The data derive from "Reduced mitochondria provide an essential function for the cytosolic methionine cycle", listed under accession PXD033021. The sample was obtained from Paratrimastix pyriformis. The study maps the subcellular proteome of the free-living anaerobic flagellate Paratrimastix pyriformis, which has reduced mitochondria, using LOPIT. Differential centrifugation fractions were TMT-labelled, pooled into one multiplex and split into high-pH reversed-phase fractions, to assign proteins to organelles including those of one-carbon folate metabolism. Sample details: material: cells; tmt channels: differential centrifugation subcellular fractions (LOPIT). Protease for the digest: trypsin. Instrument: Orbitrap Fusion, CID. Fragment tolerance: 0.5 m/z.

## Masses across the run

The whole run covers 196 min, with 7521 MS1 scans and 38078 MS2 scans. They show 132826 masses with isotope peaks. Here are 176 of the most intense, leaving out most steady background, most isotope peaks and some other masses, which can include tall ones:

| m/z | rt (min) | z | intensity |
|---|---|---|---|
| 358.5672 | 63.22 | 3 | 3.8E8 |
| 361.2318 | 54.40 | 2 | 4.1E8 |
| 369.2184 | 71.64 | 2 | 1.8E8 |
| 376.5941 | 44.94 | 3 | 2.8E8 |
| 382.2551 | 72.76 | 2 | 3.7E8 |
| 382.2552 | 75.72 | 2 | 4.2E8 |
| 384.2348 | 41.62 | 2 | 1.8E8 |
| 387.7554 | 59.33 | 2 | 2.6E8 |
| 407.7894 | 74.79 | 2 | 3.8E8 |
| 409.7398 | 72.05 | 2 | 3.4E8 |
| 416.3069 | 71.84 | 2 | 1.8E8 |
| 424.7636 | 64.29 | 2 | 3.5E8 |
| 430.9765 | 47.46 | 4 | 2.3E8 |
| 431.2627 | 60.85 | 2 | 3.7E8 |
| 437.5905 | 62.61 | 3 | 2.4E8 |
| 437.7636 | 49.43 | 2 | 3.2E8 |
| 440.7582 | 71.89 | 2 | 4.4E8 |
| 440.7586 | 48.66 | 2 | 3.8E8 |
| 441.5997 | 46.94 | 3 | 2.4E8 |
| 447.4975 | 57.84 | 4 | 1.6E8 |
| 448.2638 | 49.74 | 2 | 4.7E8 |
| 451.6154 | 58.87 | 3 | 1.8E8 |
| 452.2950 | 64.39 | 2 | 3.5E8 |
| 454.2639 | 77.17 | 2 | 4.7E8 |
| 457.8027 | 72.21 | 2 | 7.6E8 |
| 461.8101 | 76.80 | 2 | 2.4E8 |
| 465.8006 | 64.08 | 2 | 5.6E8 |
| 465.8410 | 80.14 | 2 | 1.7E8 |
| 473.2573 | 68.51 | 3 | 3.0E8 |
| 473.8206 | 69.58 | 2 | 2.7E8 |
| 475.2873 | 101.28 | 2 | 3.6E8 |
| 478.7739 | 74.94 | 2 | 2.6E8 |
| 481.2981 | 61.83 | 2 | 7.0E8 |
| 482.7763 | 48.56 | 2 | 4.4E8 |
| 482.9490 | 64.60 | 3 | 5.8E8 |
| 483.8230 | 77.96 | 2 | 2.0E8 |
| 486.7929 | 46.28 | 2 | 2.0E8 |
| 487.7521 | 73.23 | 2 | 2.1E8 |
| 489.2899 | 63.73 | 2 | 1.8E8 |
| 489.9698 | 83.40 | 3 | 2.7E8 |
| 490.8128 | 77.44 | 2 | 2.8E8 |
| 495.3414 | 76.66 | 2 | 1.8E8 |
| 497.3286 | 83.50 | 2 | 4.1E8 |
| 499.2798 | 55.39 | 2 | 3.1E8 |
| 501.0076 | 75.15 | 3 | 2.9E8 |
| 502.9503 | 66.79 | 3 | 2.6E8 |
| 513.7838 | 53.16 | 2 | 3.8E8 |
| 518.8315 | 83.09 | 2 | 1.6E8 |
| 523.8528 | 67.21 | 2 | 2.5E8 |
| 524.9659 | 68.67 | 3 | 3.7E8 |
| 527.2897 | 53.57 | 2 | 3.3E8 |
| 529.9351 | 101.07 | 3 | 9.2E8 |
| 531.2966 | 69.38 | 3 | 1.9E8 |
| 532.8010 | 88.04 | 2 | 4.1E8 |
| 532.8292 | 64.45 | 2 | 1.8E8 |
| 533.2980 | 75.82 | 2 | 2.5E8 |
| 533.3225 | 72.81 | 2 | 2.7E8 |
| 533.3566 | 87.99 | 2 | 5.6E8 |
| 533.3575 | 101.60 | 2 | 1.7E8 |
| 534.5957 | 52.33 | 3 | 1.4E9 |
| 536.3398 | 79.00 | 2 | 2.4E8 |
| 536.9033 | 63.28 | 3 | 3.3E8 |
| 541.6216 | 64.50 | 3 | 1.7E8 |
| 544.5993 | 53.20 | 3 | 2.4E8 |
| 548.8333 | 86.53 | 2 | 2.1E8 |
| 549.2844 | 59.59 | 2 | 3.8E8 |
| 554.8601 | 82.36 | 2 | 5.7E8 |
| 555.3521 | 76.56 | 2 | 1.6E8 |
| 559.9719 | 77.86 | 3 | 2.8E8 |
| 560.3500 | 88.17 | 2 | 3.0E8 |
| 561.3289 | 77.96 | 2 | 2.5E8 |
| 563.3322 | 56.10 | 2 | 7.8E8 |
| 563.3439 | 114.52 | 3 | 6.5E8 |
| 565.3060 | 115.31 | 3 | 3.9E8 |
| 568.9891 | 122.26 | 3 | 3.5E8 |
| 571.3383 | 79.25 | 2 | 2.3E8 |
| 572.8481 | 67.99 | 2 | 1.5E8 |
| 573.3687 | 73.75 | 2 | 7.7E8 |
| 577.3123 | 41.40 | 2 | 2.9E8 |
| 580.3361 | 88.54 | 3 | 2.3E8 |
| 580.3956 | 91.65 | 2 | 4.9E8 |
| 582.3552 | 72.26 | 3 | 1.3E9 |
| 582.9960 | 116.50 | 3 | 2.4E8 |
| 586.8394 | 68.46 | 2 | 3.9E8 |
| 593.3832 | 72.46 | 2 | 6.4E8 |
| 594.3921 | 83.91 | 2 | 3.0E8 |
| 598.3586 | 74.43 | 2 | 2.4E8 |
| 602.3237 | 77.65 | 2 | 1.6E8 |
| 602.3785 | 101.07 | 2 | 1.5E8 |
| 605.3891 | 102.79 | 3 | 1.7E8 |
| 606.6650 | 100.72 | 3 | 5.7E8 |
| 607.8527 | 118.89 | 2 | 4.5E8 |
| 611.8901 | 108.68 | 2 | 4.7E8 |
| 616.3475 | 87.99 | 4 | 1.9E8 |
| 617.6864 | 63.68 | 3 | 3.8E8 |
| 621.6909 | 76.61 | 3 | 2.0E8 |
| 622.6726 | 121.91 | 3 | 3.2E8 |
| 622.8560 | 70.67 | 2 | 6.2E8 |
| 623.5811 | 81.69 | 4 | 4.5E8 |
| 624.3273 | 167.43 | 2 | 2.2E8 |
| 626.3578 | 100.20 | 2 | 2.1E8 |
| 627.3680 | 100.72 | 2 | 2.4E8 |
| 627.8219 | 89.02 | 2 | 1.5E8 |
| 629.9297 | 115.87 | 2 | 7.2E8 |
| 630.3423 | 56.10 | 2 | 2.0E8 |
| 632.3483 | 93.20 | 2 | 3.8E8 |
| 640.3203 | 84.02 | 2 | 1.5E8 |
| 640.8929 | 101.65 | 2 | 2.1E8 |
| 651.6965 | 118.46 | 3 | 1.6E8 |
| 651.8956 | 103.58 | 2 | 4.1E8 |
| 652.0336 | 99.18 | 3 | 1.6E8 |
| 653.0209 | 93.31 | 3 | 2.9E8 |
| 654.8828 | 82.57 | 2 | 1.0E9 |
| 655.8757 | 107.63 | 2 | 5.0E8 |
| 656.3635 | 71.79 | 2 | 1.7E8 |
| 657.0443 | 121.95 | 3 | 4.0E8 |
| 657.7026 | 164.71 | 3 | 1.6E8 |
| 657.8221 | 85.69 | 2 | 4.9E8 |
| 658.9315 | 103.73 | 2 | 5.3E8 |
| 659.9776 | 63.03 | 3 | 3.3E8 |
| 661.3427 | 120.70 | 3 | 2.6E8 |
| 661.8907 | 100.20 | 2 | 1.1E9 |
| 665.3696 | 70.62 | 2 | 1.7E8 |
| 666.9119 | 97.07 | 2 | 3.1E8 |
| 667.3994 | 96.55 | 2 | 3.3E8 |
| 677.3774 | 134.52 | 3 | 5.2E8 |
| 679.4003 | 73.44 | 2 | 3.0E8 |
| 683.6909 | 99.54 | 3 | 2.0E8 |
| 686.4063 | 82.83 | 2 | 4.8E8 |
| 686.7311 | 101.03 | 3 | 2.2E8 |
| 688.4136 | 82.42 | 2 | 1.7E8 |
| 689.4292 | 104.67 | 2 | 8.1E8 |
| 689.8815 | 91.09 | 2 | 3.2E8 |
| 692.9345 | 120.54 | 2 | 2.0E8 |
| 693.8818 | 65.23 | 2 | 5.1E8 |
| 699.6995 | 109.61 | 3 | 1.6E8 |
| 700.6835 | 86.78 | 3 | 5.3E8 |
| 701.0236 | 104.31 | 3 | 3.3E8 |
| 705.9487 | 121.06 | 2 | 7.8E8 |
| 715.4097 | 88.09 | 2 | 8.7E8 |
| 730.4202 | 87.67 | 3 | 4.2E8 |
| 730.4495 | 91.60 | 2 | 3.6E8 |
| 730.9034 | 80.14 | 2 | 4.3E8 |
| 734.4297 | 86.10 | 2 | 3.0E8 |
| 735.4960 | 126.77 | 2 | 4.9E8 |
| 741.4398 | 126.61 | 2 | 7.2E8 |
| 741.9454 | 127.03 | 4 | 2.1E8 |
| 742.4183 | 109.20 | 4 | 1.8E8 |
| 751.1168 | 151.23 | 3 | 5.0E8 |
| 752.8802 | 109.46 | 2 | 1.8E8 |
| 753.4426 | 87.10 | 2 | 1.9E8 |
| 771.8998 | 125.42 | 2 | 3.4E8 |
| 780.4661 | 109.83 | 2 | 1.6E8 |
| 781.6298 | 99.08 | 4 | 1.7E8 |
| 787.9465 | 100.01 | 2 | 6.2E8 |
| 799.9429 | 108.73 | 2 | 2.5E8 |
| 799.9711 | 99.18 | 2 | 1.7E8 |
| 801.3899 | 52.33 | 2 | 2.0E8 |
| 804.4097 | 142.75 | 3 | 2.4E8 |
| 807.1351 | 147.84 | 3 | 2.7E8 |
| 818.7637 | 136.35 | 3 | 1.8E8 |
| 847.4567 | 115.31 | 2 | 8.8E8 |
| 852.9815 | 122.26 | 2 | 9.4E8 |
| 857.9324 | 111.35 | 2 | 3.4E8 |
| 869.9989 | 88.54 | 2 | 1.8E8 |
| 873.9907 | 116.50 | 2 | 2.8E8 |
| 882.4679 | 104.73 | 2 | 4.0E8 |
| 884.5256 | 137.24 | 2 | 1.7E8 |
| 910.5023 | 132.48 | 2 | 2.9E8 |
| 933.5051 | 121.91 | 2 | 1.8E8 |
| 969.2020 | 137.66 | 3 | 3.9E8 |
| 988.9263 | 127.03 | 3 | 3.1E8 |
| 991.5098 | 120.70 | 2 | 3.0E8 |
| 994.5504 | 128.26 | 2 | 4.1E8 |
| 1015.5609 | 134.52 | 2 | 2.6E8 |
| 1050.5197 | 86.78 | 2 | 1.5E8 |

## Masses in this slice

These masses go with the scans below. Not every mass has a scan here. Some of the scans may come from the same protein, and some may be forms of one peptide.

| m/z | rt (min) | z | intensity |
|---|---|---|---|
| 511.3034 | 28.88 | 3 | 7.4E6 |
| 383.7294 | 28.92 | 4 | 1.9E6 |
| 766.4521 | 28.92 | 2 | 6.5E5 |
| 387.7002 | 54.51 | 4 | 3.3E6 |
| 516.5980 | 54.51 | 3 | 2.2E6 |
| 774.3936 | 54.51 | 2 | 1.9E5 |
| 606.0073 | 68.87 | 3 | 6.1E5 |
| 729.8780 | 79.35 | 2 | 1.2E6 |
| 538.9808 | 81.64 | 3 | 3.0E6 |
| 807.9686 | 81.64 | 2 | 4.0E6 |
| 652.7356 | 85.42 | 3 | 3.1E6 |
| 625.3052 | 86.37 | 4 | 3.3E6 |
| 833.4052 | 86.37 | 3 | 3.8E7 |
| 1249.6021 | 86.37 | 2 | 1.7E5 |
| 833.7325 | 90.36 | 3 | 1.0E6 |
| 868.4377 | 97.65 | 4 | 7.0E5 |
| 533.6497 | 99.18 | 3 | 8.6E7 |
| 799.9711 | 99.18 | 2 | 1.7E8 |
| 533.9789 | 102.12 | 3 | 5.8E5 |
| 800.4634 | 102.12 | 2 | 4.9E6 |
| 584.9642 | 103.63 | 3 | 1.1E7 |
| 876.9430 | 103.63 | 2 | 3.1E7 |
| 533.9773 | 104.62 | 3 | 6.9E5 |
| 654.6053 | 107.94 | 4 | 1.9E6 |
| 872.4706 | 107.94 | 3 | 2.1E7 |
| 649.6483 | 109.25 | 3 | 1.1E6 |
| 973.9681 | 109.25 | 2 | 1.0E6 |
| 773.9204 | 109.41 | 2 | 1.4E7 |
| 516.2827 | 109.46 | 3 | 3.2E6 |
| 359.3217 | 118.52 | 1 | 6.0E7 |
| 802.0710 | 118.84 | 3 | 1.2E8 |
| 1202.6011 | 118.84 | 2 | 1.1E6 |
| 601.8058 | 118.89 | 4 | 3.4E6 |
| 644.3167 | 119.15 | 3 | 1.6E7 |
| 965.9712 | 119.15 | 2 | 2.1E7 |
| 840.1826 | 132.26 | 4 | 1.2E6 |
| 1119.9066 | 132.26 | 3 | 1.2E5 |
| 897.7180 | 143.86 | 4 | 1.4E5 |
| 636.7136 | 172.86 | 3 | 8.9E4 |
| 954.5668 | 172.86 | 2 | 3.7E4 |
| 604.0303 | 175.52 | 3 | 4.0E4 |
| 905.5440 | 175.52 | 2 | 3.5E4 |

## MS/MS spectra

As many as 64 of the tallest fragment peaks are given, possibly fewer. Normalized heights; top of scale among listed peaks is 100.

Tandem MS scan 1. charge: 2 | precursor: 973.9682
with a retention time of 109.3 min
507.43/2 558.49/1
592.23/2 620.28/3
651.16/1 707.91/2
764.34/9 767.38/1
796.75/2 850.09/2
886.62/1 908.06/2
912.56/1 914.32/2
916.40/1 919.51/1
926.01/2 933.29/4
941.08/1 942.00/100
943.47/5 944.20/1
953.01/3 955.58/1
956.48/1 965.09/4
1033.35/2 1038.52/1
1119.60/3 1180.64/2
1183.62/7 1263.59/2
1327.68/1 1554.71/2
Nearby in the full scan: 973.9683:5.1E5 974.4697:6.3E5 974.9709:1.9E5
Likeliest peptide: [TMT6plex]-YNIM[Oxidation]FGPDIC[Carbamidomethyl]GTGTR
Est. probability: 99%
From: Calnexin 1 (PAPYR_8154, A0ABQ8UFE8)
Fragment ions:
764.34: y7
1033.35: y10
1180.64: y11
620.28: b3
914.32: b5
1183.62: b8
943.47: a6
965.09: precursor-H2O^2+

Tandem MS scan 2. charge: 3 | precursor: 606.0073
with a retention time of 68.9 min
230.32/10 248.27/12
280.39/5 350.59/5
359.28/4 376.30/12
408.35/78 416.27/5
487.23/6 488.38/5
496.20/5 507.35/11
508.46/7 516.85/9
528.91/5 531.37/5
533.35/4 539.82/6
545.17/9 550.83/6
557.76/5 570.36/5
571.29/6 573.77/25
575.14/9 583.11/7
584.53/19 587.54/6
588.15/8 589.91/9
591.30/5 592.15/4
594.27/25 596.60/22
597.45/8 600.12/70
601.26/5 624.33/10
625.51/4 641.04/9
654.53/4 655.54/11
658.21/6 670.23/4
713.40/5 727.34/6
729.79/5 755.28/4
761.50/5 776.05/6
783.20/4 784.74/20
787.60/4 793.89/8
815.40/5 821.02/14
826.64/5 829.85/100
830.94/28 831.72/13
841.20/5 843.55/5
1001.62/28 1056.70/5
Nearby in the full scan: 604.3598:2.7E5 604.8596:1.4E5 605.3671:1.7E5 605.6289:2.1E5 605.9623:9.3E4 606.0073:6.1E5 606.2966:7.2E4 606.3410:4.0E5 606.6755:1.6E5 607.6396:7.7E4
Likeliest peptide: [TMT6plex]-K[TMT6plex]IDC[Carbamidomethyl]GGGYMK[TMT6plex]
Est. probability: 99%
From: Calnexin 1 (PAPYR_8154, A0ABQ8UFE8)
Fragment ions:
376.30: y1
507.35: y2
727.34: y4
1001.62: y7
587.54: b1
408.35: b3^2+
516.85: b5^2+
573.77: b7^2+
655.54: b8^2+
359.28: y1-NH3
787.60: a3
600.12: precursor-H2O^3+

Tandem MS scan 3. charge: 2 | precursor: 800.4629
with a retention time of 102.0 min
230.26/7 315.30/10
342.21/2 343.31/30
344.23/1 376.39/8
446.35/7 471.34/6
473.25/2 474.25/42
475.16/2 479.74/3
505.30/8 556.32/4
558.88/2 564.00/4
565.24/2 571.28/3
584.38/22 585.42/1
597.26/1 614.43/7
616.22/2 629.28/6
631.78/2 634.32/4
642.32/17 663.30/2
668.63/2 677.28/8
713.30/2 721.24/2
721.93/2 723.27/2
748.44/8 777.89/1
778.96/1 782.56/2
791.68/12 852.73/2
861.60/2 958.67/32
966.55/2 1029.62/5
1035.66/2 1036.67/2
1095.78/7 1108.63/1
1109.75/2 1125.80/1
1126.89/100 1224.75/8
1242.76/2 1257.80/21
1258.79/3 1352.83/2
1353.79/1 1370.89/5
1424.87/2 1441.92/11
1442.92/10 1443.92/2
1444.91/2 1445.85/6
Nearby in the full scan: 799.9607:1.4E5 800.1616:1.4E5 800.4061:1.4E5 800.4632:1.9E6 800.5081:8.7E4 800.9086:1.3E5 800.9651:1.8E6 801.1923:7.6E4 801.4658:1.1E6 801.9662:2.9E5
Likeliest peptide: [TMT6plex]-LMPAPLNQ[Deamidated]EK[TMT6plex]
Est. probability: 99%
From: Calnexin 1 (PAPYR_8154, A0ABQ8UFE8)
Fragment ions:
376.39: y1
505.30: y2
634.32: y3
748.44: y4
958.67: y6
1029.62: y7
1126.89: y8
564.00: y8^2+
1257.80: y9
343.31: b1
474.25: b2
571.28: b3
642.32: b4
852.73: b6
966.55: b7
1095.78: b8
1224.75: b9
1109.75: y8-NH3
315.30: a1
446.35: a2
614.43: a4
791.68: precursor-H2O^2+
475.16: b2 isotope
1258.79: y9 isotope

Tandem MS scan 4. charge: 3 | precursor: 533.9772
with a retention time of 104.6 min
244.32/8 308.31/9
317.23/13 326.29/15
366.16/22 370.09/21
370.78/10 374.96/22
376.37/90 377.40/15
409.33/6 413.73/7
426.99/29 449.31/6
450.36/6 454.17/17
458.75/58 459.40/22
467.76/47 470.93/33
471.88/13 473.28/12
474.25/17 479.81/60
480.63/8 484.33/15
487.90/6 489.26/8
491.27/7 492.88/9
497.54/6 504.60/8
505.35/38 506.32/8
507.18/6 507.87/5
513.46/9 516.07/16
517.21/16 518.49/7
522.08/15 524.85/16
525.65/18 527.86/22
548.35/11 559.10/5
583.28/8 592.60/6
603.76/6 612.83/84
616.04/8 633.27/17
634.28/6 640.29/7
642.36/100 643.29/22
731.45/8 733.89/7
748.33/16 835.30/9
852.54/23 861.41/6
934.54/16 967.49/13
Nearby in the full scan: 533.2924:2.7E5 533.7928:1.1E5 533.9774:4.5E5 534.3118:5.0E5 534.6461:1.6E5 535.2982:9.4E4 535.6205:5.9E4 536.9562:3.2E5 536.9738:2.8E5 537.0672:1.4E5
The same neutral mass as scan 3, in a different charge state, but 3 min later. A modification may sit on another residue here, which would move the fragments between the two sites. Recurring here: that scan's b2, b4, b6, y1, y2 and y4.
Likeliest peptide: [TMT6plex]-LMPAPLN[Deamidated]QEK[TMT6plex]
Est. probability: 98%
From: Calnexin 1 (PAPYR_8154, A0ABQ8UFE8)
Fragment ions:
376.37: y1
505.35: y2
633.27: y3
317.23: y3^2+
748.33: y4
861.41: y5
479.81: y6^2+
474.25: b2
642.36: b4
852.54: b6
426.99: b6^2+
967.49: b7
484.33: b7^2+
548.35: b8^2+
612.83: b9^2+
731.45: y4-NH3
470.93: y6-H2O^2+
603.76: b9-H2O^2+
377.40: y1 isotope
506.32: y2 isotope
634.28: y3 isotope
643.29: b4 isotope

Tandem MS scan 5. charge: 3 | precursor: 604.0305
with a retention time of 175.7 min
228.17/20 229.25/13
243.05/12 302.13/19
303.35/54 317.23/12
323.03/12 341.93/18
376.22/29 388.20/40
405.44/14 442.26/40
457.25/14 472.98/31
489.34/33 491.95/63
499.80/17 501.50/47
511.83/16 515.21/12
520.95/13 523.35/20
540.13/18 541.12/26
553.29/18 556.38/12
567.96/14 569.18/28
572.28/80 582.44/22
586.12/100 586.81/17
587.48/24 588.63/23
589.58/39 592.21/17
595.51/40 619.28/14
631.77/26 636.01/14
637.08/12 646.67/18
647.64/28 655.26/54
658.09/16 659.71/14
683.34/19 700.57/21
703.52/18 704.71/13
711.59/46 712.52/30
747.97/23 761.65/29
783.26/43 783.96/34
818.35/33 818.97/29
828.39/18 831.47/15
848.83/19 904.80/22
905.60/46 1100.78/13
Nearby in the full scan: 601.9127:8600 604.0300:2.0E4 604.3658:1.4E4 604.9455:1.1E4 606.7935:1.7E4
Likeliest peptide: [TMT6plex]-LGGLLAEVQQALAAAR
Est. probability: 90%
From: Uncharacterized protein (PAPYR_7314, A0ABQ8UD80)
Fragment ions:
317.23: y3
388.20: y4
501.50: y5
572.28: y6
700.57: y7
828.39: y8
457.25: b3
491.95: b8^2+
655.26: b11^2+
783.26: b14^2+
818.35: b15^2+
228.17: y2-H2O
683.34: b5 or y7-NH3

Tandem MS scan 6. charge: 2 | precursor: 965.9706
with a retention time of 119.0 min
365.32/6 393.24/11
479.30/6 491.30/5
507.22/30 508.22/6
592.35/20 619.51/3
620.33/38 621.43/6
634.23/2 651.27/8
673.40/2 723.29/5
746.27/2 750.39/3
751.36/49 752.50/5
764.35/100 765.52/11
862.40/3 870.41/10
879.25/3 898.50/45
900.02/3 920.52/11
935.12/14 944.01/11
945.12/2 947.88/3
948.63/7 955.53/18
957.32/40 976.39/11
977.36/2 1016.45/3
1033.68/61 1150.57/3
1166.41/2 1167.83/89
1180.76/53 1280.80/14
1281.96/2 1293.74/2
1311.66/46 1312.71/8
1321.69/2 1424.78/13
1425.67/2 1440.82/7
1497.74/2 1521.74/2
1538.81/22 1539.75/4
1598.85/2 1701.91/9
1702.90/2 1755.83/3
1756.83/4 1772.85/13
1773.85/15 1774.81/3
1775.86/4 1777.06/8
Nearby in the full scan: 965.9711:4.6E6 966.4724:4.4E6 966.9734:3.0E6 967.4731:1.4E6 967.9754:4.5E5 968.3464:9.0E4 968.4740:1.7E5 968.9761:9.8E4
Relative to scan 1, this peptide measures about 16.00 Da lighter. Recurring here: that scan's b3, y7, y10 and y11. Shifted by that mass: that scan's b5 to 898.50, b8 to 1167.83.
Likeliest peptide: [TMT6plex]-YNIMFGPDIC[Carbamidomethyl]GTGTR
Est. probability: 99%
From: Calnexin 1 (PAPYR_8154, A0ABQ8UFE8)
Fragment ions:
491.30: y5
651.27: y6
764.35: y7
976.39: y9
1033.68: y10
1180.76: y11
1311.66: y12
1424.78: y13
1538.81: y14
393.24: b1
507.22: b2
620.33: b3
751.36: b4
898.50: b5
955.53: b6
1167.83: b8
1280.80: b9
1440.82: b10
1497.74: b11
1598.85: b12
1756.83: b14
634.23: y6-NH3
746.27: y7-H2O
862.40: y8-NH3
1016.45: y10-NH3
1293.74: y12-H2O
1521.74: y14-NH3
1150.57: b8-NH3
365.32: a1
479.30: a2
592.35: a3
870.41: a5
957.32: precursor-H2O^2+
508.22: b2 isotope
621.43: b3 isotope
752.50: b4 isotope
765.52: y7 isotope
977.36: y9 isotope
1281.96: b9 isotope
1312.71: y12 isotope
1425.67: y13 isotope
1539.75: y14 isotope

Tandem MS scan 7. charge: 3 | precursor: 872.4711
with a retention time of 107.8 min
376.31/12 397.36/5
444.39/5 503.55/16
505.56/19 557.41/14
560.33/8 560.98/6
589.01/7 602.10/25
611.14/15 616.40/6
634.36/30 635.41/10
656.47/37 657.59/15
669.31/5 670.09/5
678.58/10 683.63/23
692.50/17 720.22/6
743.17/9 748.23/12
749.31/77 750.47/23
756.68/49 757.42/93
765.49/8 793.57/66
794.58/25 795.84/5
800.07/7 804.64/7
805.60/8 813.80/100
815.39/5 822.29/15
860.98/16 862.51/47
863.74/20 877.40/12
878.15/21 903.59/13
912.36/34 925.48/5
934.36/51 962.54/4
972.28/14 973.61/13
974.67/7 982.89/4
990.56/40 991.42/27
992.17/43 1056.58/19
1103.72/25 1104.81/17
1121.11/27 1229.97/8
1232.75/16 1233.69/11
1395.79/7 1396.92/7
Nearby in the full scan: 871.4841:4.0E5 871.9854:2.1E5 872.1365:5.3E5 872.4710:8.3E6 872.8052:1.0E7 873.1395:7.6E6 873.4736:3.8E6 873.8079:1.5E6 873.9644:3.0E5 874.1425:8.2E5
Likeliest peptide: [TMT6plex]-TLIVHPDNTYEIQIDEEK[TMT6plex]
Est. probability: 99%
From: Calnexin 1 (PAPYR_8154, A0ABQ8UFE8)
Fragment ions:
376.31: y1
634.36: y3
862.51: y5
990.56: y6
1103.72: y7
1232.75: y8
1395.79: y9
912.36: y13^2+
444.39: b2
557.41: b3
656.47: b4
793.57: b5
397.36: b5^2+
503.55: b7^2+
560.33: b8^2+
611.14: b9^2+
692.50: b10^2+
813.80: b12^2+
877.40: b13^2+
934.36: b14^2+
616.40: y3-H2O
973.61: y6-NH3
602.10: b9-H2O^2+
683.63: b10-H2O^2+
804.64: b12-H2O^2+
749.31: y4 or y10^2+
756.68: b11^2+ or y17-H2O^3+
635.41: y3 isotope
657.59: b4 isotope
794.58: b5 isotope
974.67: y6-NH3 isotope
991.42: y6 isotope
1104.81: y7 isotope
1233.69: y8 isotope
1396.92: y9 isotope

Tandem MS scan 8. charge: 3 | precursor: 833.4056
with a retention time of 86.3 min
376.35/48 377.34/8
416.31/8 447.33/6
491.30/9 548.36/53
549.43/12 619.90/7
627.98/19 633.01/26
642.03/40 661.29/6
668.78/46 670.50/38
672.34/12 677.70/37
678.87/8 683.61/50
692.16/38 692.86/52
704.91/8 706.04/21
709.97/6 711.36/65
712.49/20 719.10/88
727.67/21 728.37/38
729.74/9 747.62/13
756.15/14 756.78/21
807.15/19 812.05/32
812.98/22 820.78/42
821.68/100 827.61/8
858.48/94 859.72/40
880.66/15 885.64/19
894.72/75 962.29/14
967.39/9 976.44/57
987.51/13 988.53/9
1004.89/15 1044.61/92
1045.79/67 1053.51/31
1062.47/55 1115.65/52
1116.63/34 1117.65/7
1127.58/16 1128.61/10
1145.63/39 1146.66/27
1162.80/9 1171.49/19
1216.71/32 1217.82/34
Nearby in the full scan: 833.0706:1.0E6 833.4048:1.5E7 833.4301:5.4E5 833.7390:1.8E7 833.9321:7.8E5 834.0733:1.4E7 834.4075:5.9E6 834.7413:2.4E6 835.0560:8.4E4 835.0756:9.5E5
Likeliest peptide: [TMT6plex]-GEQQGEWTHTAGEFYGDK[TMT6plex]
Est. probability: 99%
From: Calnexin 1 (PAPYR_8154, A0ABQ8UFE8)
Fragment ions:
376.35: y1
491.30: y2
548.36: y3
711.36: y4
987.51: y6
1044.61: y7
1115.65: y8
1216.71: y9
677.70: y10^2+
416.31: b2
672.34: b4
1145.63: b8
642.03: b9^2+
756.78: b12^2+
894.72: b14^2+
976.44: b15^2+
1004.89: b16^2+
1127.58: b8-H2O
633.01: b9-H2O^2+
747.62: b12-H2O^2+
820.78: y12^2+ or b13^2+
858.48: y5 or b6
885.64: y13^2+ or b14-H2O^2+
827.61: precursor-H2O^3+
377.34: y1 isotope
549.43: y3 isotope
712.49: y4 isotope
988.53: y6 isotope
1045.79: y7 isotope
1116.63: y8 isotope
1146.66: b8 isotope

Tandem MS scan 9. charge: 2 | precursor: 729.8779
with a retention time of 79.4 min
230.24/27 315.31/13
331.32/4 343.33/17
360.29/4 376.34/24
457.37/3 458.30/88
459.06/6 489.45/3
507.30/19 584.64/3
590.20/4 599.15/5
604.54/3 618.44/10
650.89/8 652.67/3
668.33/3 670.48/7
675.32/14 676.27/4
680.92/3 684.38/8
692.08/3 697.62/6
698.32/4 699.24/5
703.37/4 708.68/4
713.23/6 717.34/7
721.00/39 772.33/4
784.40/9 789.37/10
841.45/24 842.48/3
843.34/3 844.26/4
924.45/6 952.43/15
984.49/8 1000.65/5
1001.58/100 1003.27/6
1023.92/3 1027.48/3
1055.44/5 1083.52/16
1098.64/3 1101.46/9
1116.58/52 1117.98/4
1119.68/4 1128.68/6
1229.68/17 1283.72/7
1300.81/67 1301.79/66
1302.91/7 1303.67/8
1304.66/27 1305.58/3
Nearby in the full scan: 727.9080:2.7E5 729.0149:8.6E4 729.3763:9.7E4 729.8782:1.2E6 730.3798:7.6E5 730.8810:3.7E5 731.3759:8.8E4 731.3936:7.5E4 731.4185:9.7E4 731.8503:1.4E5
Relative to scan 2, this peptide measures about 357.26 Da lighter. The peaks in common include that scan's y1, y2 and y7.
Likeliest peptide: [TMT6plex]-IDC[Carbamidomethyl]GGGYMK[TMT6plex]
Est. probability: 99%
From: Calnexin 1 (PAPYR_8154, A0ABQ8UFE8)
Fragment ions:
376.34: y1
507.30: y2
670.48: y3
784.40: y5
841.45: y6
1001.58: y7
1116.58: y8
343.33: b1
458.30: b2
618.44: b3
675.32: b4
789.37: b6
952.43: b7
1083.52: b8
984.49: y7-NH3
1098.64: y8-H2O
315.31: a1
924.45: a7
721.00: precursor-H2O^2+
676.27: b4 isotope
842.48: y6 isotope

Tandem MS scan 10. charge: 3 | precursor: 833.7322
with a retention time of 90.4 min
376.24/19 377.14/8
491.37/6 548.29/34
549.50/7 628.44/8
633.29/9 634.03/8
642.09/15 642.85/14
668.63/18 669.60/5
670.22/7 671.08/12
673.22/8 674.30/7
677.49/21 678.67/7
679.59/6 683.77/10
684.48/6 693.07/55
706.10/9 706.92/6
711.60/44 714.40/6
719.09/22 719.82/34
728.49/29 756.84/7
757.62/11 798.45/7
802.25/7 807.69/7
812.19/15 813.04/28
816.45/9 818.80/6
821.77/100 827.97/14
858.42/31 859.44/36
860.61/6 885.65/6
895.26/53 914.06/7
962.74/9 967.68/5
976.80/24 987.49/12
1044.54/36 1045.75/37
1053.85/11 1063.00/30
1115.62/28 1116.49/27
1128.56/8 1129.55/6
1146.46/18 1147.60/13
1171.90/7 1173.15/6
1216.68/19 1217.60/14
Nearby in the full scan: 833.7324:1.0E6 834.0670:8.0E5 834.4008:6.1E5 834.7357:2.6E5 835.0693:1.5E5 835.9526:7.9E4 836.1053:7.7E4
Relative to scan 8, this peptide measures about 0.98 Da heavier. The peaks in common include scan 8's y2, y3, y4, y6, y7, y8, y9 and y10^2+.
Likeliest peptide: [TMT6plex]-GEQQ[Deamidated]GEWTHTAGEFYGDK[TMT6plex]
Est. probability: 50%
Alternatives: [TMT6plex]-GEQ[Deamidated]QGEWTHTAGEFYGDK[TMT6plex], probability 45%
From: Calnexin 1 (PAPYR_8154, A0ABQ8UFE8)
Fragment ions for the leading candidate:
376.24: y1
491.37: y2
548.29: y3
711.60: y4
858.42: y5
987.49: y6
1044.54: y7
1115.62: y8
1216.68: y9
677.49: y10^2+
885.65: y13^2+
914.06: y14^2+
673.22: b4
859.44: b6
1045.75: b7
1146.46: b8
693.07: b10^2+
756.84: b12^2+
821.77: b13^2+
895.26: b14^2+
976.80: b15^2+
1128.56: b8-H2O
633.29: b9-H2O^2+
827.97: precursor-H2O^3+
860.61: b6 isotope
1147.60: b8 isotope
1217.60: y9 isotope

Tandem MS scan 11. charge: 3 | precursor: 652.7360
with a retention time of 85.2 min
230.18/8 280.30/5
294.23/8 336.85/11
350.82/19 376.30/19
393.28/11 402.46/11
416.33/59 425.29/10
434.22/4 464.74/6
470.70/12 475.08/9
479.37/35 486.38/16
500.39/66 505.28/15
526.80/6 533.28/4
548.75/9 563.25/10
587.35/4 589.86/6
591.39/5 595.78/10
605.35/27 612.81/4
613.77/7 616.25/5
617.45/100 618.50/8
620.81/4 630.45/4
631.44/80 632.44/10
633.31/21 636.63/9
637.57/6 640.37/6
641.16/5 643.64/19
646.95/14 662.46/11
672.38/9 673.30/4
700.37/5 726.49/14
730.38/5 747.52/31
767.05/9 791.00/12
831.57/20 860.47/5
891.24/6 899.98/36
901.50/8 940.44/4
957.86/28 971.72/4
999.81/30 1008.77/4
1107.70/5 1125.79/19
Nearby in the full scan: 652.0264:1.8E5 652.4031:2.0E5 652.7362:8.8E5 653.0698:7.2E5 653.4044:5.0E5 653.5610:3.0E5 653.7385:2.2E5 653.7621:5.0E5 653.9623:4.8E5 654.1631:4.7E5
Compared with scan 4, this peptide measures about 356.28 Da heavier. Recurring here: that scan's y1, y2, y3 and y6^2+. Moved by the same mass, divided by the ion's charge: that scan's b6^2+ to 605.35 (b7^2+ here), b7^2+ to 662.46 (b8^2+ here), b8^2+ to 726.49 (b9^2+ here), b9^2+ to 791.00 (b10^2+ here).
Likeliest peptide: [TMT6plex]-K[TMT6plex]LMPAPLNQEK[TMT6plex]
Est. probability: 99%
From: Calnexin 1 (PAPYR_8154, A0ABQ8UFE8)
Fragment ions:
376.30: y1
505.28: y2
633.31: y3
747.52: y4
860.47: y5
957.86: y6
479.37: y6^2+
1125.79: y8
563.25: y8^2+
587.35: b1
294.23: b1^2+
700.37: b2
350.82: b2^2+
831.57: b3
416.33: b3^2+
999.81: b5
500.39: b5^2+
548.75: b6^2+
605.35: b7^2+
662.46: b8^2+
726.49: b9^2+
791.00: b10^2+
730.38: y4-NH3
1107.70: y8-H2O
646.95: precursor-H2O^3+

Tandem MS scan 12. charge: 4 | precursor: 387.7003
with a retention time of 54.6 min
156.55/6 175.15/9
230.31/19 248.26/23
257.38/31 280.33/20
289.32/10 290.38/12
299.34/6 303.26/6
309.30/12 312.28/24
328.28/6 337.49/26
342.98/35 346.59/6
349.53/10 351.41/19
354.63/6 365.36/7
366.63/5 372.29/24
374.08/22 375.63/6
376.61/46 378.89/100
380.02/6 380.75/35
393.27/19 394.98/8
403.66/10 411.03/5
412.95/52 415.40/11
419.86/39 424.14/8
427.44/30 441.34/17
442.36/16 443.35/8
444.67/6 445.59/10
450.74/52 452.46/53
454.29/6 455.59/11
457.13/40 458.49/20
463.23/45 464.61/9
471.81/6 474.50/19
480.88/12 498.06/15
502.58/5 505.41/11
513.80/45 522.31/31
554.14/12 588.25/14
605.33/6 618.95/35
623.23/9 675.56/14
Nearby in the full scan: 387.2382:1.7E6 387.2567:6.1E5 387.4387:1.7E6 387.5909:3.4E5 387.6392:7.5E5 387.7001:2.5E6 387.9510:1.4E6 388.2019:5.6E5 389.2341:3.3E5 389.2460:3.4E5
Likeliest peptide: [TMT6plex]-YETSHLFEHR
Est. probability: 99%
From: DUF541 domain-containing protein (PAPYR_2589, A0ABQ8UTR7)
Fragment ions:
175.15: y1
312.28: y2
441.34: y3
588.25: y4
351.41: y5^2+
419.86: y6^2+
463.23: y7^2+
513.80: y8^2+
342.98: y8^3+
393.27: b1
522.31: b2
623.23: b3
480.88: b6^2+
618.95: b8^2+
454.29: y7-H2O^2+
605.33: b3-H2O
415.40: b5-H2O^2+
471.81: b6-H2O^2+
365.36: a1
424.14: b5^2+ or y3-NH3

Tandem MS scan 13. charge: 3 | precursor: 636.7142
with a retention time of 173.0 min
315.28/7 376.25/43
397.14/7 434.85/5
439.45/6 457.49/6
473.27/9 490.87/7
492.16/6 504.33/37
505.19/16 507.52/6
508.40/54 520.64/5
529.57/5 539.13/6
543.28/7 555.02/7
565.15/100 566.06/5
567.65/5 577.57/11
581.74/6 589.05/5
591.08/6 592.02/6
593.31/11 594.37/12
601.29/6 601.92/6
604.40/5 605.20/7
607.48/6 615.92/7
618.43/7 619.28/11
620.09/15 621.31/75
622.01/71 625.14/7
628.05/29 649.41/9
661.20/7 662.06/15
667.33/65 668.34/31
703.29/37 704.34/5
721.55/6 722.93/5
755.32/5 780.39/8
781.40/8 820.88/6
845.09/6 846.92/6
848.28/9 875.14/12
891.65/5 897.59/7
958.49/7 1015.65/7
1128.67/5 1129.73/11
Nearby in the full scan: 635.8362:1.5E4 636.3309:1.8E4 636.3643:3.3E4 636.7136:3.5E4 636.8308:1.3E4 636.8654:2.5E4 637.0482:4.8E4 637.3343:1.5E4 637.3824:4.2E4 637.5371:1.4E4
Likeliest peptide: [TMT6plex]-FPDEIIALIYQK[TMT6plex]
Est. probability: 90%
From: F-box domain-containing protein (PAPYR_4781, A0ABQ8ULD6)
Fragment ions:
376.25: y1
504.33: y2
667.33: y3
780.39: y4
1015.65: b7
508.40: b7^2+
1128.67: b8
565.15: b8^2+
621.31: b9^2+
703.29: b10^2+
649.41: y3-H2O
505.19: y2 isotope
668.34: y3 isotope

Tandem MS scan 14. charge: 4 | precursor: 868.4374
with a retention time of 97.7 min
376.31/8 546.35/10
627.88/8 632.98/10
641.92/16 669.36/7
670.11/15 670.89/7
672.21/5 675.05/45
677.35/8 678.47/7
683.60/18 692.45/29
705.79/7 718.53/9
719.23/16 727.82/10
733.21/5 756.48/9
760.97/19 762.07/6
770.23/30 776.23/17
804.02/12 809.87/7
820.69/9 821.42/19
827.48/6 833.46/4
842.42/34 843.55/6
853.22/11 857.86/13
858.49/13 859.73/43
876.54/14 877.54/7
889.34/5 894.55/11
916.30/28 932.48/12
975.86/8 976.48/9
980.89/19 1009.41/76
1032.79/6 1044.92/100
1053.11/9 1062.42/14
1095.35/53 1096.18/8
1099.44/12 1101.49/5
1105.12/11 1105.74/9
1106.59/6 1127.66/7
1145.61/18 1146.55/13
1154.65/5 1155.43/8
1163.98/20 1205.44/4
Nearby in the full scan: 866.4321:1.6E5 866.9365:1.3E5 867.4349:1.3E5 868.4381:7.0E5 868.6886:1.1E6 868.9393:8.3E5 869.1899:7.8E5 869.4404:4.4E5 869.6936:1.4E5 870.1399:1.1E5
Relative to scan 8, the neutral mass is about 972.53 Da heavier. Recurring here: that scan's b4, b8, b9^2+, b12^2+, b14^2+ and y1. Moved by the same mass, divided by the ion's charge: that scan's y10^2+ to 1163.98 (y17^2+ here).
Likeliest peptide: [TMT6plex]-GEQQGEWTHTAGEFYGDK[TMT6plex]DAQMGIK[TMT6plex]
Est. probability: 99%
From: Calnexin 1 (PAPYR_8154, A0ABQ8UFE8)
Fragment ions:
376.31: y1
546.35: y3
677.35: y4
876.54: y6
675.05: y8^2+
760.97: y10^2+
842.42: y11^2+
916.30: y12^2+
980.89: y13^2+
1009.41: y14^2+
1044.92: y15^2+
1095.35: y16^2+
1163.98: y17^2+
776.23: y17^3+
672.21: b4
858.49: b6
1145.61: b8
641.92: b9^2+
692.45: b10^2+
727.82: b11^2+
756.48: b12^2+
894.55: b14^2+
932.48: b21^3+
1154.65: y17-H2O^2+
1127.66: b8-H2O
1053.11: b17-H2O^2+
1062.42: b17^2+ or y24^3+
877.54: y6 isotope
1146.55: b8 isotope

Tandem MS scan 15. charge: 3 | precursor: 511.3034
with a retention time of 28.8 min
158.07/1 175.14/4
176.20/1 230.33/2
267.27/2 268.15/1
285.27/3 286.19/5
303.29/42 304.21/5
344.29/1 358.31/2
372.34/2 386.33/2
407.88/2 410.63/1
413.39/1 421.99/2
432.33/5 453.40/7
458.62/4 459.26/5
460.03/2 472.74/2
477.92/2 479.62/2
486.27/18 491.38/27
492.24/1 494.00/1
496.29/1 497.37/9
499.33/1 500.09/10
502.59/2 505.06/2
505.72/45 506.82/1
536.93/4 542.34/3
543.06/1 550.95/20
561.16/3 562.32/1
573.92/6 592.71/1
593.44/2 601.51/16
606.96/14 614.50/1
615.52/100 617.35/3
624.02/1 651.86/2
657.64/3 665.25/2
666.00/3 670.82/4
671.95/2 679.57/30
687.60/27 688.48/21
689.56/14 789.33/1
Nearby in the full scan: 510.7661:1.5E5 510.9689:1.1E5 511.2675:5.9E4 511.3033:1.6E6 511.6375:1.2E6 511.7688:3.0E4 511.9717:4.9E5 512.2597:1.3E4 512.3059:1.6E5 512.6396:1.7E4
Likeliest peptide: [TMT6plex]-RK[TMT6plex]VEEEQR
Est. probability: 99%
From: Calnexin 1 (PAPYR_8154, A0ABQ8UFE8)
Fragment ions:
175.14: y1
303.29: y2
432.33: y3
573.92: y7^2+
372.34: b2^2+
421.99: b3^2+
486.27: b4^2+
550.95: b5^2+
615.52: b6^2+
679.57: b7^2+
285.27: y2-H2O
286.19: y2-NH3
505.72: precursor-H2O^3+

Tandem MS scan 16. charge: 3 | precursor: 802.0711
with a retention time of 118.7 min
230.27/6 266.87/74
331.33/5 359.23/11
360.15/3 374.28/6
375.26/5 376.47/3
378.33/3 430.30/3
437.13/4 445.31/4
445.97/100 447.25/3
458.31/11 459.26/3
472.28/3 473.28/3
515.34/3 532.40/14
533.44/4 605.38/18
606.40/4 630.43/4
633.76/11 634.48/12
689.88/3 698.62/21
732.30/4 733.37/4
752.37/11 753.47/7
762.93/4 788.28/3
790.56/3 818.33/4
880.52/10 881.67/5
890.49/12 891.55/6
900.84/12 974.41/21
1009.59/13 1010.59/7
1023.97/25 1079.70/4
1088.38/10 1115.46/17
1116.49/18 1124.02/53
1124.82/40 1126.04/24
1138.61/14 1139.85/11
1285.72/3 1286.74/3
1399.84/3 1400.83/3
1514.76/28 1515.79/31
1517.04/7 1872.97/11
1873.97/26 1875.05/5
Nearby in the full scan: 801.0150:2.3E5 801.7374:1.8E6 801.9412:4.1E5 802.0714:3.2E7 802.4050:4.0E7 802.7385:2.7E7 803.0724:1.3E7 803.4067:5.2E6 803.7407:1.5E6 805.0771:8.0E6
Likeliest peptide: [TMT6plex]-EVFFQEEFNDGWDK[TMT6plex]R
Est. probability: 99%
From: Calnexin 1 (PAPYR_8154, A0ABQ8UFE8)
Fragment ions:
532.40: y2
266.87: y2^2+
890.49: y5
445.97: y5^2+
633.76: y8^2+
698.62: y9^2+
762.93: y10^2+
900.84: y12^2+
974.41: y13^2+
1023.97: y14^2+
359.23: b1
458.31: b2
605.38: b3
752.37: b4
880.52: b5
1009.59: b6
1138.61: b7
1285.72: b8
1399.84: b9
1514.76: b10
1872.97: b13
1115.46: b14^2+
515.34: y2-NH3
630.43: y3-NH3
331.33: a1
430.30: a2
360.15: b1 isotope
459.26: b2 isotope
533.44: y2 isotope
606.40: b3 isotope
753.47: b4 isotope
881.67: b5 isotope
1010.59: b6 isotope
1400.83: b9 isotope
1515.79: b10 isotope

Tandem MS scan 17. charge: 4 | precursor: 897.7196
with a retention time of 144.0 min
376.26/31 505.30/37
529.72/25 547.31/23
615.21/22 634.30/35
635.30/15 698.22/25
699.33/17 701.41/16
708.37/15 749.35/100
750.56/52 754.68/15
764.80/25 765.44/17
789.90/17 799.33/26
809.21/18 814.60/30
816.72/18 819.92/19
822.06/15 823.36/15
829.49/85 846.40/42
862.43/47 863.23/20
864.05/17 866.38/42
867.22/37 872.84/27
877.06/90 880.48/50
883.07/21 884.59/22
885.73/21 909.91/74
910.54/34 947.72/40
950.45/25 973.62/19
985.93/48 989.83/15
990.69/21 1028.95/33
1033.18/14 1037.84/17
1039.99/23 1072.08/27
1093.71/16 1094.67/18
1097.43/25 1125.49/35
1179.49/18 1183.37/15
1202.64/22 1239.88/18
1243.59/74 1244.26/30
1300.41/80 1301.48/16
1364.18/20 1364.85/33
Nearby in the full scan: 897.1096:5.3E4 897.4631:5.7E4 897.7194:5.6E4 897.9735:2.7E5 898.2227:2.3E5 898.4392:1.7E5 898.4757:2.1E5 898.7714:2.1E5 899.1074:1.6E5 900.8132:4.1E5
Relative to scan 7, the neutral mass is about 972.46 Da heavier. Shared peaks include that scan's y1, y3 and y5.
Likeliest peptide: [TMT6plex]-TDQLTHLYTLIVHPDN[Deamidated]TYEIQIDEEK[TMT6plex]
Est. probability: 65%
Alternatives: [TMT6plex]-TDQ[Deamidated]LTHLYTLIVHPDNTYEIQIDEEK[TMT6plex], probability 20%
From: Calnexin 1 (PAPYR_8154, A0ABQ8UFE8)
Fragment ions for the leading candidate:
376.26: y1
505.30: y2
634.30: y3
749.35: y4
862.43: y5
708.37: b10^2+
814.60: b12^2+
883.07: b13^2+
1243.59: b19^2+
1364.18: b21^2+
698.22: b16^3+ or y9^2+
635.30: y3 isotope

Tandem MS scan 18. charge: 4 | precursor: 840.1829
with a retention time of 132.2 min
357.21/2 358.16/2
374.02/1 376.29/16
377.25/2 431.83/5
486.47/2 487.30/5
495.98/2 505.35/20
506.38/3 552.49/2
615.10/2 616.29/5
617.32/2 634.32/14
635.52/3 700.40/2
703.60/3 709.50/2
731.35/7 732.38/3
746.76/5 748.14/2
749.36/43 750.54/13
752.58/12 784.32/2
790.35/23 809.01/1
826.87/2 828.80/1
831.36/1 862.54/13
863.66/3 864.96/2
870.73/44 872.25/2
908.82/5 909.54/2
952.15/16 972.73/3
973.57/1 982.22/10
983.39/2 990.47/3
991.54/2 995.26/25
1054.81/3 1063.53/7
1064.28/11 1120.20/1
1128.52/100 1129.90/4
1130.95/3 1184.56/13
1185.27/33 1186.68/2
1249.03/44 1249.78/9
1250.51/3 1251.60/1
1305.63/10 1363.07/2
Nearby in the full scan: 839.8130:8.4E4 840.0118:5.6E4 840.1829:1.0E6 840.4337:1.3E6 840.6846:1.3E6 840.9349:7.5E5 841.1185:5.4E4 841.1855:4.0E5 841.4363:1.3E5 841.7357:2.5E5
Compared with scan 7, this peptide measures about 742.31 Da heavier. Shared peaks include that scan's y1, y3, y5 and y6. Moved by the same mass, divided by the ion's charge: that scan's b9^2+ to 982.22 (b17^2+ here), b10^2+ to 1063.53 (b18^2+ here), b13^2+ to 1249.03 (b21^2+ here), b14^2+ to 1305.63 (b22^2+ here).
Likeliest peptide: TDQLTHLYTLIVHPDNTYEIQIDEEK[TMT6plex]
Est. probability: 99%
From: Calnexin 1 (PAPYR_8154, A0ABQ8UFE8)
Fragment ions:
376.29: y1
505.35: y2
634.32: y3
749.36: y4
862.54: y5
431.83: y5^2+
990.47: y6
495.98: y6^2+
982.22: b17^2+
1063.53: b18^2+
1128.52: b19^2+
752.58: b19^3+
1249.03: b21^2+
1305.63: b22^2+
870.73: b22^3+
952.15: b24^3+
995.26: b25^3+
616.29: y3-H2O
731.35: y4-H2O
790.35: b20^3+ or y18-H2O^3+
1184.56: b20^2+ or y18-H2O^2+
377.25: y1 isotope
506.38: y2 isotope
617.32: y3-H2O isotope
750.54: y4 isotope
863.66: y5 isotope
991.54: y6 isotope

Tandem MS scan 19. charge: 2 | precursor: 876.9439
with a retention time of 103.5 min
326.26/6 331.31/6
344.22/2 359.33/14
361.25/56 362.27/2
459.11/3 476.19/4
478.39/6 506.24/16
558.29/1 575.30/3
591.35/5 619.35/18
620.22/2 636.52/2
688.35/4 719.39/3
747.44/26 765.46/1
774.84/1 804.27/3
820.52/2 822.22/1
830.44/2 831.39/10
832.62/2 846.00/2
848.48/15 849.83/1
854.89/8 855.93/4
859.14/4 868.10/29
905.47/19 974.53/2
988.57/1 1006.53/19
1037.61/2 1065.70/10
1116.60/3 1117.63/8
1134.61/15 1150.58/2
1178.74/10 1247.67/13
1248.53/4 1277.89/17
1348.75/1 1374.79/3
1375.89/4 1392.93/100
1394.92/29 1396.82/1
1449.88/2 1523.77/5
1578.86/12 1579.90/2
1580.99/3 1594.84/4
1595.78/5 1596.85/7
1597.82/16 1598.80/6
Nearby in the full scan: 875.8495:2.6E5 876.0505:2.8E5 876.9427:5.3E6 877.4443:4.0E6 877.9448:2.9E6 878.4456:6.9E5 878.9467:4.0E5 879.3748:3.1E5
Likeliest peptide: [TMT6plex]-EFLQTGC[Carbamidomethyl]LVDGER
Est. probability: 99%
From: DUF541 domain-containing protein (PAPYR_2589, A0ABQ8UTR7)
Fragment ions:
361.25: y3
476.19: y4
575.30: y5
688.35: y6
1006.53: y9
1134.61: y10
1247.67: y11
1394.92: y12
359.33: b1
506.24: b2
619.35: b3
747.44: b4
1065.70: b7
1178.74: b8
1277.89: b9
1392.93: b10
1449.88: b11
1578.86: b12
459.11: y4-NH3
988.57: y9-H2O
1116.60: y10-H2O
1117.63: y10-NH3
1374.79: b10-H2O
1375.89: b10-NH3
331.31: a1
478.39: a2
591.35: a3
719.39: a4
1037.61: a7
831.39: b5-NH3 or y7-NH3
848.48: y7 or b5
905.47: y8 or b6
868.10: precursor-H2O^2+
362.27: y3 isotope
620.22: b3 isotope
1248.53: y11 isotope
1579.90: b12 isotope

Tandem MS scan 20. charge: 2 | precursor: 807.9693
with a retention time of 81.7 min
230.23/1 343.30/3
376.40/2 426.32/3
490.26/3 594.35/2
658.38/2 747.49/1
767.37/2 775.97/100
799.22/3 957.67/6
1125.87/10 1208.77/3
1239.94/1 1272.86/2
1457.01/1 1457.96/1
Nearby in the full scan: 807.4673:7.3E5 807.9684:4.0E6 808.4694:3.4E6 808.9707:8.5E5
Compared with scan 11, this peptide measures about 341.26 Da lighter. The peaks in common include that scan's y1, y4, y6 and y8. Moved by the same mass: scan 11's b3 to 490.26 (b2 here), b5 to 658.38 (b4 here).
Likeliest peptide: [TMT6plex]-LM[Oxidation]PAPLNQEK[TMT6plex]
Est. probability: 99%
From: Calnexin 1 (PAPYR_8154, A0ABQ8UFE8)
Fragment ions:
376.40: y1
747.49: y4
957.67: y6
1125.87: y8
343.30: b1
490.26: b2
658.38: b4
799.22: precursor-H2O^2+

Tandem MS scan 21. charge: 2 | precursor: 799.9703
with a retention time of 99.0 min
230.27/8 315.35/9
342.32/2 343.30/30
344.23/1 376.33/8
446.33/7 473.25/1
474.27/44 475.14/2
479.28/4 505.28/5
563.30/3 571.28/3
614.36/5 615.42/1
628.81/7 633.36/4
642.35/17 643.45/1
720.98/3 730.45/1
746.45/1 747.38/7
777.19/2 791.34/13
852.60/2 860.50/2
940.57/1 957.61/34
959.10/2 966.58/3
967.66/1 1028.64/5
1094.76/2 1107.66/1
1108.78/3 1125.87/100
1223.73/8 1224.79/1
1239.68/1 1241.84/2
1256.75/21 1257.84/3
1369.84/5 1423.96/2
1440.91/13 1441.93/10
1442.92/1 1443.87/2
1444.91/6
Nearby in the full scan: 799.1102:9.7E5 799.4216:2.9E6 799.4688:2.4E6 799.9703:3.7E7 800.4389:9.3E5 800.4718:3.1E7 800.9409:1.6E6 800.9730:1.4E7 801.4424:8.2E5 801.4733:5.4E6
Compared with scan 4, this peptide measures about 0.98 Da lighter. Shared peaks include scan 4's b2, b4, b6, y1, y2 and y3.
Likeliest peptide: [TMT6plex]-LMPAPLNQEK[TMT6plex]
Est. probability: 99%
From: Calnexin 1 (PAPYR_8154, A0ABQ8UFE8)
Fragment ions:
376.33: y1
505.28: y2
633.36: y3
747.38: y4
957.61: y6
479.28: y6^2+
1028.64: y7
1125.87: y8
563.30: y8^2+
1256.75: y9
628.81: y9^2+
343.30: b1
474.27: b2
571.28: b3
642.35: b4
852.60: b6
966.58: b7
1094.76: b8
1223.73: b9
1107.66: y8-H2O
1108.78: y8-NH3
315.35: a1
446.33: a2
614.36: a4
791.34: precursor-H2O^2+
475.14: b2 isotope
643.45: b4 isotope
967.66: b7 isotope
1224.79: b9 isotope
1257.84: y9 isotope

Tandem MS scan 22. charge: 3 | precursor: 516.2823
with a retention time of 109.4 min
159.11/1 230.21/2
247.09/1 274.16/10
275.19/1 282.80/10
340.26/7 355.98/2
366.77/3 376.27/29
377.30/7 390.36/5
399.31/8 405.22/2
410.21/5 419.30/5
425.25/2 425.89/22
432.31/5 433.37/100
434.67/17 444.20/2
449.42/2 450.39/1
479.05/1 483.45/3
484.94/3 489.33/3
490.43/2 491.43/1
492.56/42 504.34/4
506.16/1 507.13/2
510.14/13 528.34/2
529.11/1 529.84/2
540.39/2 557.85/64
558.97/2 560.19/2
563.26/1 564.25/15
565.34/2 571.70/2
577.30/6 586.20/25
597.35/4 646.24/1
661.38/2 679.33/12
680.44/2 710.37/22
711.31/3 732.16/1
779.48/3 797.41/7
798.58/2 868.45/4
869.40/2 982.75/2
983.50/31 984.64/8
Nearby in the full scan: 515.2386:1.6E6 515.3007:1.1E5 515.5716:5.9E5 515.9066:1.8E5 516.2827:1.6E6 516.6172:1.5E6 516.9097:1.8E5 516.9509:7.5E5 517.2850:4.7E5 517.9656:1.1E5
Likeliest peptide: [TMT6plex]-FYGISADMGK[TMT6plex]
Est. probability: 99%
From: Calnexin 1 (PAPYR_8154, A0ABQ8UFE8)
Fragment ions:
376.27: y1
433.37: y2
564.25: y3
282.80: y3^2+
679.33: y4
340.26: y4^2+
419.30: y6^2+
504.34: y8^2+
597.35: b3
710.37: b4
797.41: b5
399.31: b5^2+
868.45: b6
434.67: b6^2+
983.50: b7
492.56: b7^2+
557.85: b8^2+
661.38: y4-H2O
366.77: y5-H2O^2+
410.21: y6-H2O^2+
779.48: b5-H2O
390.36: b5-H2O^2+
425.89: b6-H2O^2+
586.20: b9^2+ or y9^2+
565.34: y3 isotope
680.44: y4 isotope
711.31: b4 isotope
798.58: b5 isotope
869.40: b6 isotope
984.64: b7 isotope

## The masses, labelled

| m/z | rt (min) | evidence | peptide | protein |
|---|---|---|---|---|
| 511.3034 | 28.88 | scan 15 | [TMT6plex]-RK[TMT6plex]VEEEQR | Calnexin 1 (A0ABQ8UFE8) |
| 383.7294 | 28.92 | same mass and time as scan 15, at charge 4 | [TMT6plex]-RK[TMT6plex]VEEEQR | Calnexin 1 (A0ABQ8UFE8) |
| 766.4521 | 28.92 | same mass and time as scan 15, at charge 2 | [TMT6plex]-RK[TMT6plex]VEEEQR | Calnexin 1 (A0ABQ8UFE8) |
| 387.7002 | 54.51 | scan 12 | [TMT6plex]-YETSHLFEHR | DUF541 domain-containing protein (A0ABQ8UTR7) |
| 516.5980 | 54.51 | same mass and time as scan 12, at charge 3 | [TMT6plex]-YETSHLFEHR | DUF541 domain-containing protein (A0ABQ8UTR7) |
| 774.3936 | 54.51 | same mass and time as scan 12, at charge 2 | [TMT6plex]-YETSHLFEHR | DUF541 domain-containing protein (A0ABQ8UTR7) |
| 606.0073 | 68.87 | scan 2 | [TMT6plex]-K[TMT6plex]IDC[Carbamidomethyl]GGGYMK[TMT6plex] | Calnexin 1 (A0ABQ8UFE8) |
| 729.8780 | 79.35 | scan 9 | [TMT6plex]-IDC[Carbamidomethyl]GGGYMK[TMT6plex] | Calnexin 1 (A0ABQ8UFE8) |
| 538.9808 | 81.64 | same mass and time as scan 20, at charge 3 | [TMT6plex]-LM[Oxidation]PAPLNQEK[TMT6plex] | Calnexin 1 (A0ABQ8UFE8) |
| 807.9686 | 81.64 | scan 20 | [TMT6plex]-LM[Oxidation]PAPLNQEK[TMT6plex] | Calnexin 1 (A0ABQ8UFE8) |
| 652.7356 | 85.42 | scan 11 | [TMT6plex]-K[TMT6plex]LMPAPLNQEK[TMT6plex] | Calnexin 1 (A0ABQ8UFE8) |
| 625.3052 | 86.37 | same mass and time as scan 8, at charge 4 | [TMT6plex]-GEQQGEWTHTAGEFYGDK[TMT6plex] | Calnexin 1 (A0ABQ8UFE8) |
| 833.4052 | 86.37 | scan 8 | [TMT6plex]-GEQQGEWTHTAGEFYGDK[TMT6plex] | Calnexin 1 (A0ABQ8UFE8) |
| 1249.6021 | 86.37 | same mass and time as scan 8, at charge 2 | [TMT6plex]-GEQQGEWTHTAGEFYGDK[TMT6plex] | Calnexin 1 (A0ABQ8UFE8) |
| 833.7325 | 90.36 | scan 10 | [TMT6plex]-GEQQ[Deamidated]GEWTHTAGEFYGDK[TMT6plex] (site uncertain) | Calnexin 1 (A0ABQ8UFE8) |
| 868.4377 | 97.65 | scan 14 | [TMT6plex]-GEQQGEWTHTAGEFYGDK[TMT6plex]DAQMGIK[TMT6plex] | Calnexin 1 (A0ABQ8UFE8) |
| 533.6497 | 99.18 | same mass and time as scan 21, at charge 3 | [TMT6plex]-LMPAPLNQEK[TMT6plex] | Calnexin 1 (A0ABQ8UFE8) |
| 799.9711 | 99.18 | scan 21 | [TMT6plex]-LMPAPLNQEK[TMT6plex] | Calnexin 1 (A0ABQ8UFE8) |
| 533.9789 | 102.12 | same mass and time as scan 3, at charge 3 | [TMT6plex]-LMPAPLNQ[Deamidated]EK[TMT6plex] | Calnexin 1 (A0ABQ8UFE8) |
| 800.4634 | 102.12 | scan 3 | [TMT6plex]-LMPAPLNQ[Deamidated]EK[TMT6plex] | Calnexin 1 (A0ABQ8UFE8) |
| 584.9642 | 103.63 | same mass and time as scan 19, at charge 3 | [TMT6plex]-EFLQTGC[Carbamidomethyl]LVDGER | DUF541 domain-containing protein (A0ABQ8UTR7) |
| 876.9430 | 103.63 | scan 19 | [TMT6plex]-EFLQTGC[Carbamidomethyl]LVDGER | DUF541 domain-containing protein (A0ABQ8UTR7) |
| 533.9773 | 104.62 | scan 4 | [TMT6plex]-LMPAPLN[Deamidated]QEK[TMT6plex] | Calnexin 1 (A0ABQ8UFE8) |
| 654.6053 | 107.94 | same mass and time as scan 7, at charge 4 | [TMT6plex]-TLIVHPDNTYEIQIDEEK[TMT6plex] | Calnexin 1 (A0ABQ8UFE8) |
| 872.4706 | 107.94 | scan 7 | [TMT6plex]-TLIVHPDNTYEIQIDEEK[TMT6plex] | Calnexin 1 (A0ABQ8UFE8) |
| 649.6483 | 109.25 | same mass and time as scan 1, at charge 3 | [TMT6plex]-YNIM[Oxidation]FGPDIC[Carbamidomethyl]GTGTR | Calnexin 1 (A0ABQ8UFE8) |
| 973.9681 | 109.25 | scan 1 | [TMT6plex]-YNIM[Oxidation]FGPDIC[Carbamidomethyl]GTGTR | Calnexin 1 (A0ABQ8UFE8) |
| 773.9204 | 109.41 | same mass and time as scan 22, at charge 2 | [TMT6plex]-FYGISADMGK[TMT6plex] | Calnexin 1 (A0ABQ8UFE8) |
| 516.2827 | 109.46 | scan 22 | [TMT6plex]-FYGISADMGK[TMT6plex] | Calnexin 1 (A0ABQ8UFE8) |
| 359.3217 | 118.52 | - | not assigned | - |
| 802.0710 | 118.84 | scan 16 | [TMT6plex]-EVFFQEEFNDGWDK[TMT6plex]R | Calnexin 1 (A0ABQ8UFE8) |
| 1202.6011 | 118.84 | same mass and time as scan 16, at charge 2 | [TMT6plex]-EVFFQEEFNDGWDK[TMT6plex]R | Calnexin 1 (A0ABQ8UFE8) |
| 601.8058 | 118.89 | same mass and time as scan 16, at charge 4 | [TMT6plex]-EVFFQEEFNDGWDK[TMT6plex]R | Calnexin 1 (A0ABQ8UFE8) |
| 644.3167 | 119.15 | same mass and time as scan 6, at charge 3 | [TMT6plex]-YNIMFGPDIC[Carbamidomethyl]GTGTR | Calnexin 1 (A0ABQ8UFE8) |
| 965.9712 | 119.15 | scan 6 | [TMT6plex]-YNIMFGPDIC[Carbamidomethyl]GTGTR | Calnexin 1 (A0ABQ8UFE8) |
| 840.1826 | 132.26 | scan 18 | TDQLTHLYTLIVHPDNTYEIQIDEEK[TMT6plex] | Calnexin 1 (A0ABQ8UFE8) |
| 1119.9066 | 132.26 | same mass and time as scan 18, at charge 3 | TDQLTHLYTLIVHPDNTYEIQIDEEK[TMT6plex] | Calnexin 1 (A0ABQ8UFE8) |
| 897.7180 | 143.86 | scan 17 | [TMT6plex]-TDQLTHLYTLIVHPDN[Deamidated]TYEIQIDEEK[TMT6plex] (site uncertain) | Calnexin 1 (A0ABQ8UFE8) |
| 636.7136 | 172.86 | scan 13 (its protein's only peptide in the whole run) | [TMT6plex]-FPDEIIALIYQK[TMT6plex] | F-box domain-containing protein (A0ABQ8ULD6) (rests on one peptide) |
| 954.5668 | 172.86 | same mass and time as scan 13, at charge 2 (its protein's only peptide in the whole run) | [TMT6plex]-FPDEIIALIYQK[TMT6plex] | F-box domain-containing protein (A0ABQ8ULD6) (rests on one peptide) |
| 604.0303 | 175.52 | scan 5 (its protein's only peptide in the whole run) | [TMT6plex]-LGGLLAEVQQALAAAR | Uncharacterized protein (A0ABQ8UD80) (rests on one peptide) |
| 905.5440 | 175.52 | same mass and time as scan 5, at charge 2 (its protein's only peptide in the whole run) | [TMT6plex]-LGGLLAEVQQALAAAR | Uncharacterized protein (A0ABQ8UD80) (rests on one peptide) |

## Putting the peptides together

- Scans 1, 2, 3, 4, 6, 7, 8, 9, 10, 11, 14, 15, 16, 17, 18, 20, 21 and 22: 12 peptides of Calnexin 1 (PAPYR_8154, A0ABQ8UFE8). These scans cover residues 59-73, 81-105, 112-121, 141-160, 167-181, 204-229 and 405-412 of its 877 residues.
- Scans 12 and 19: 2 peptides of DUF541 domain-containing protein (PAPYR_2589, A0ABQ8UTR7). These scans cover residues 129-151 of its 282 residues.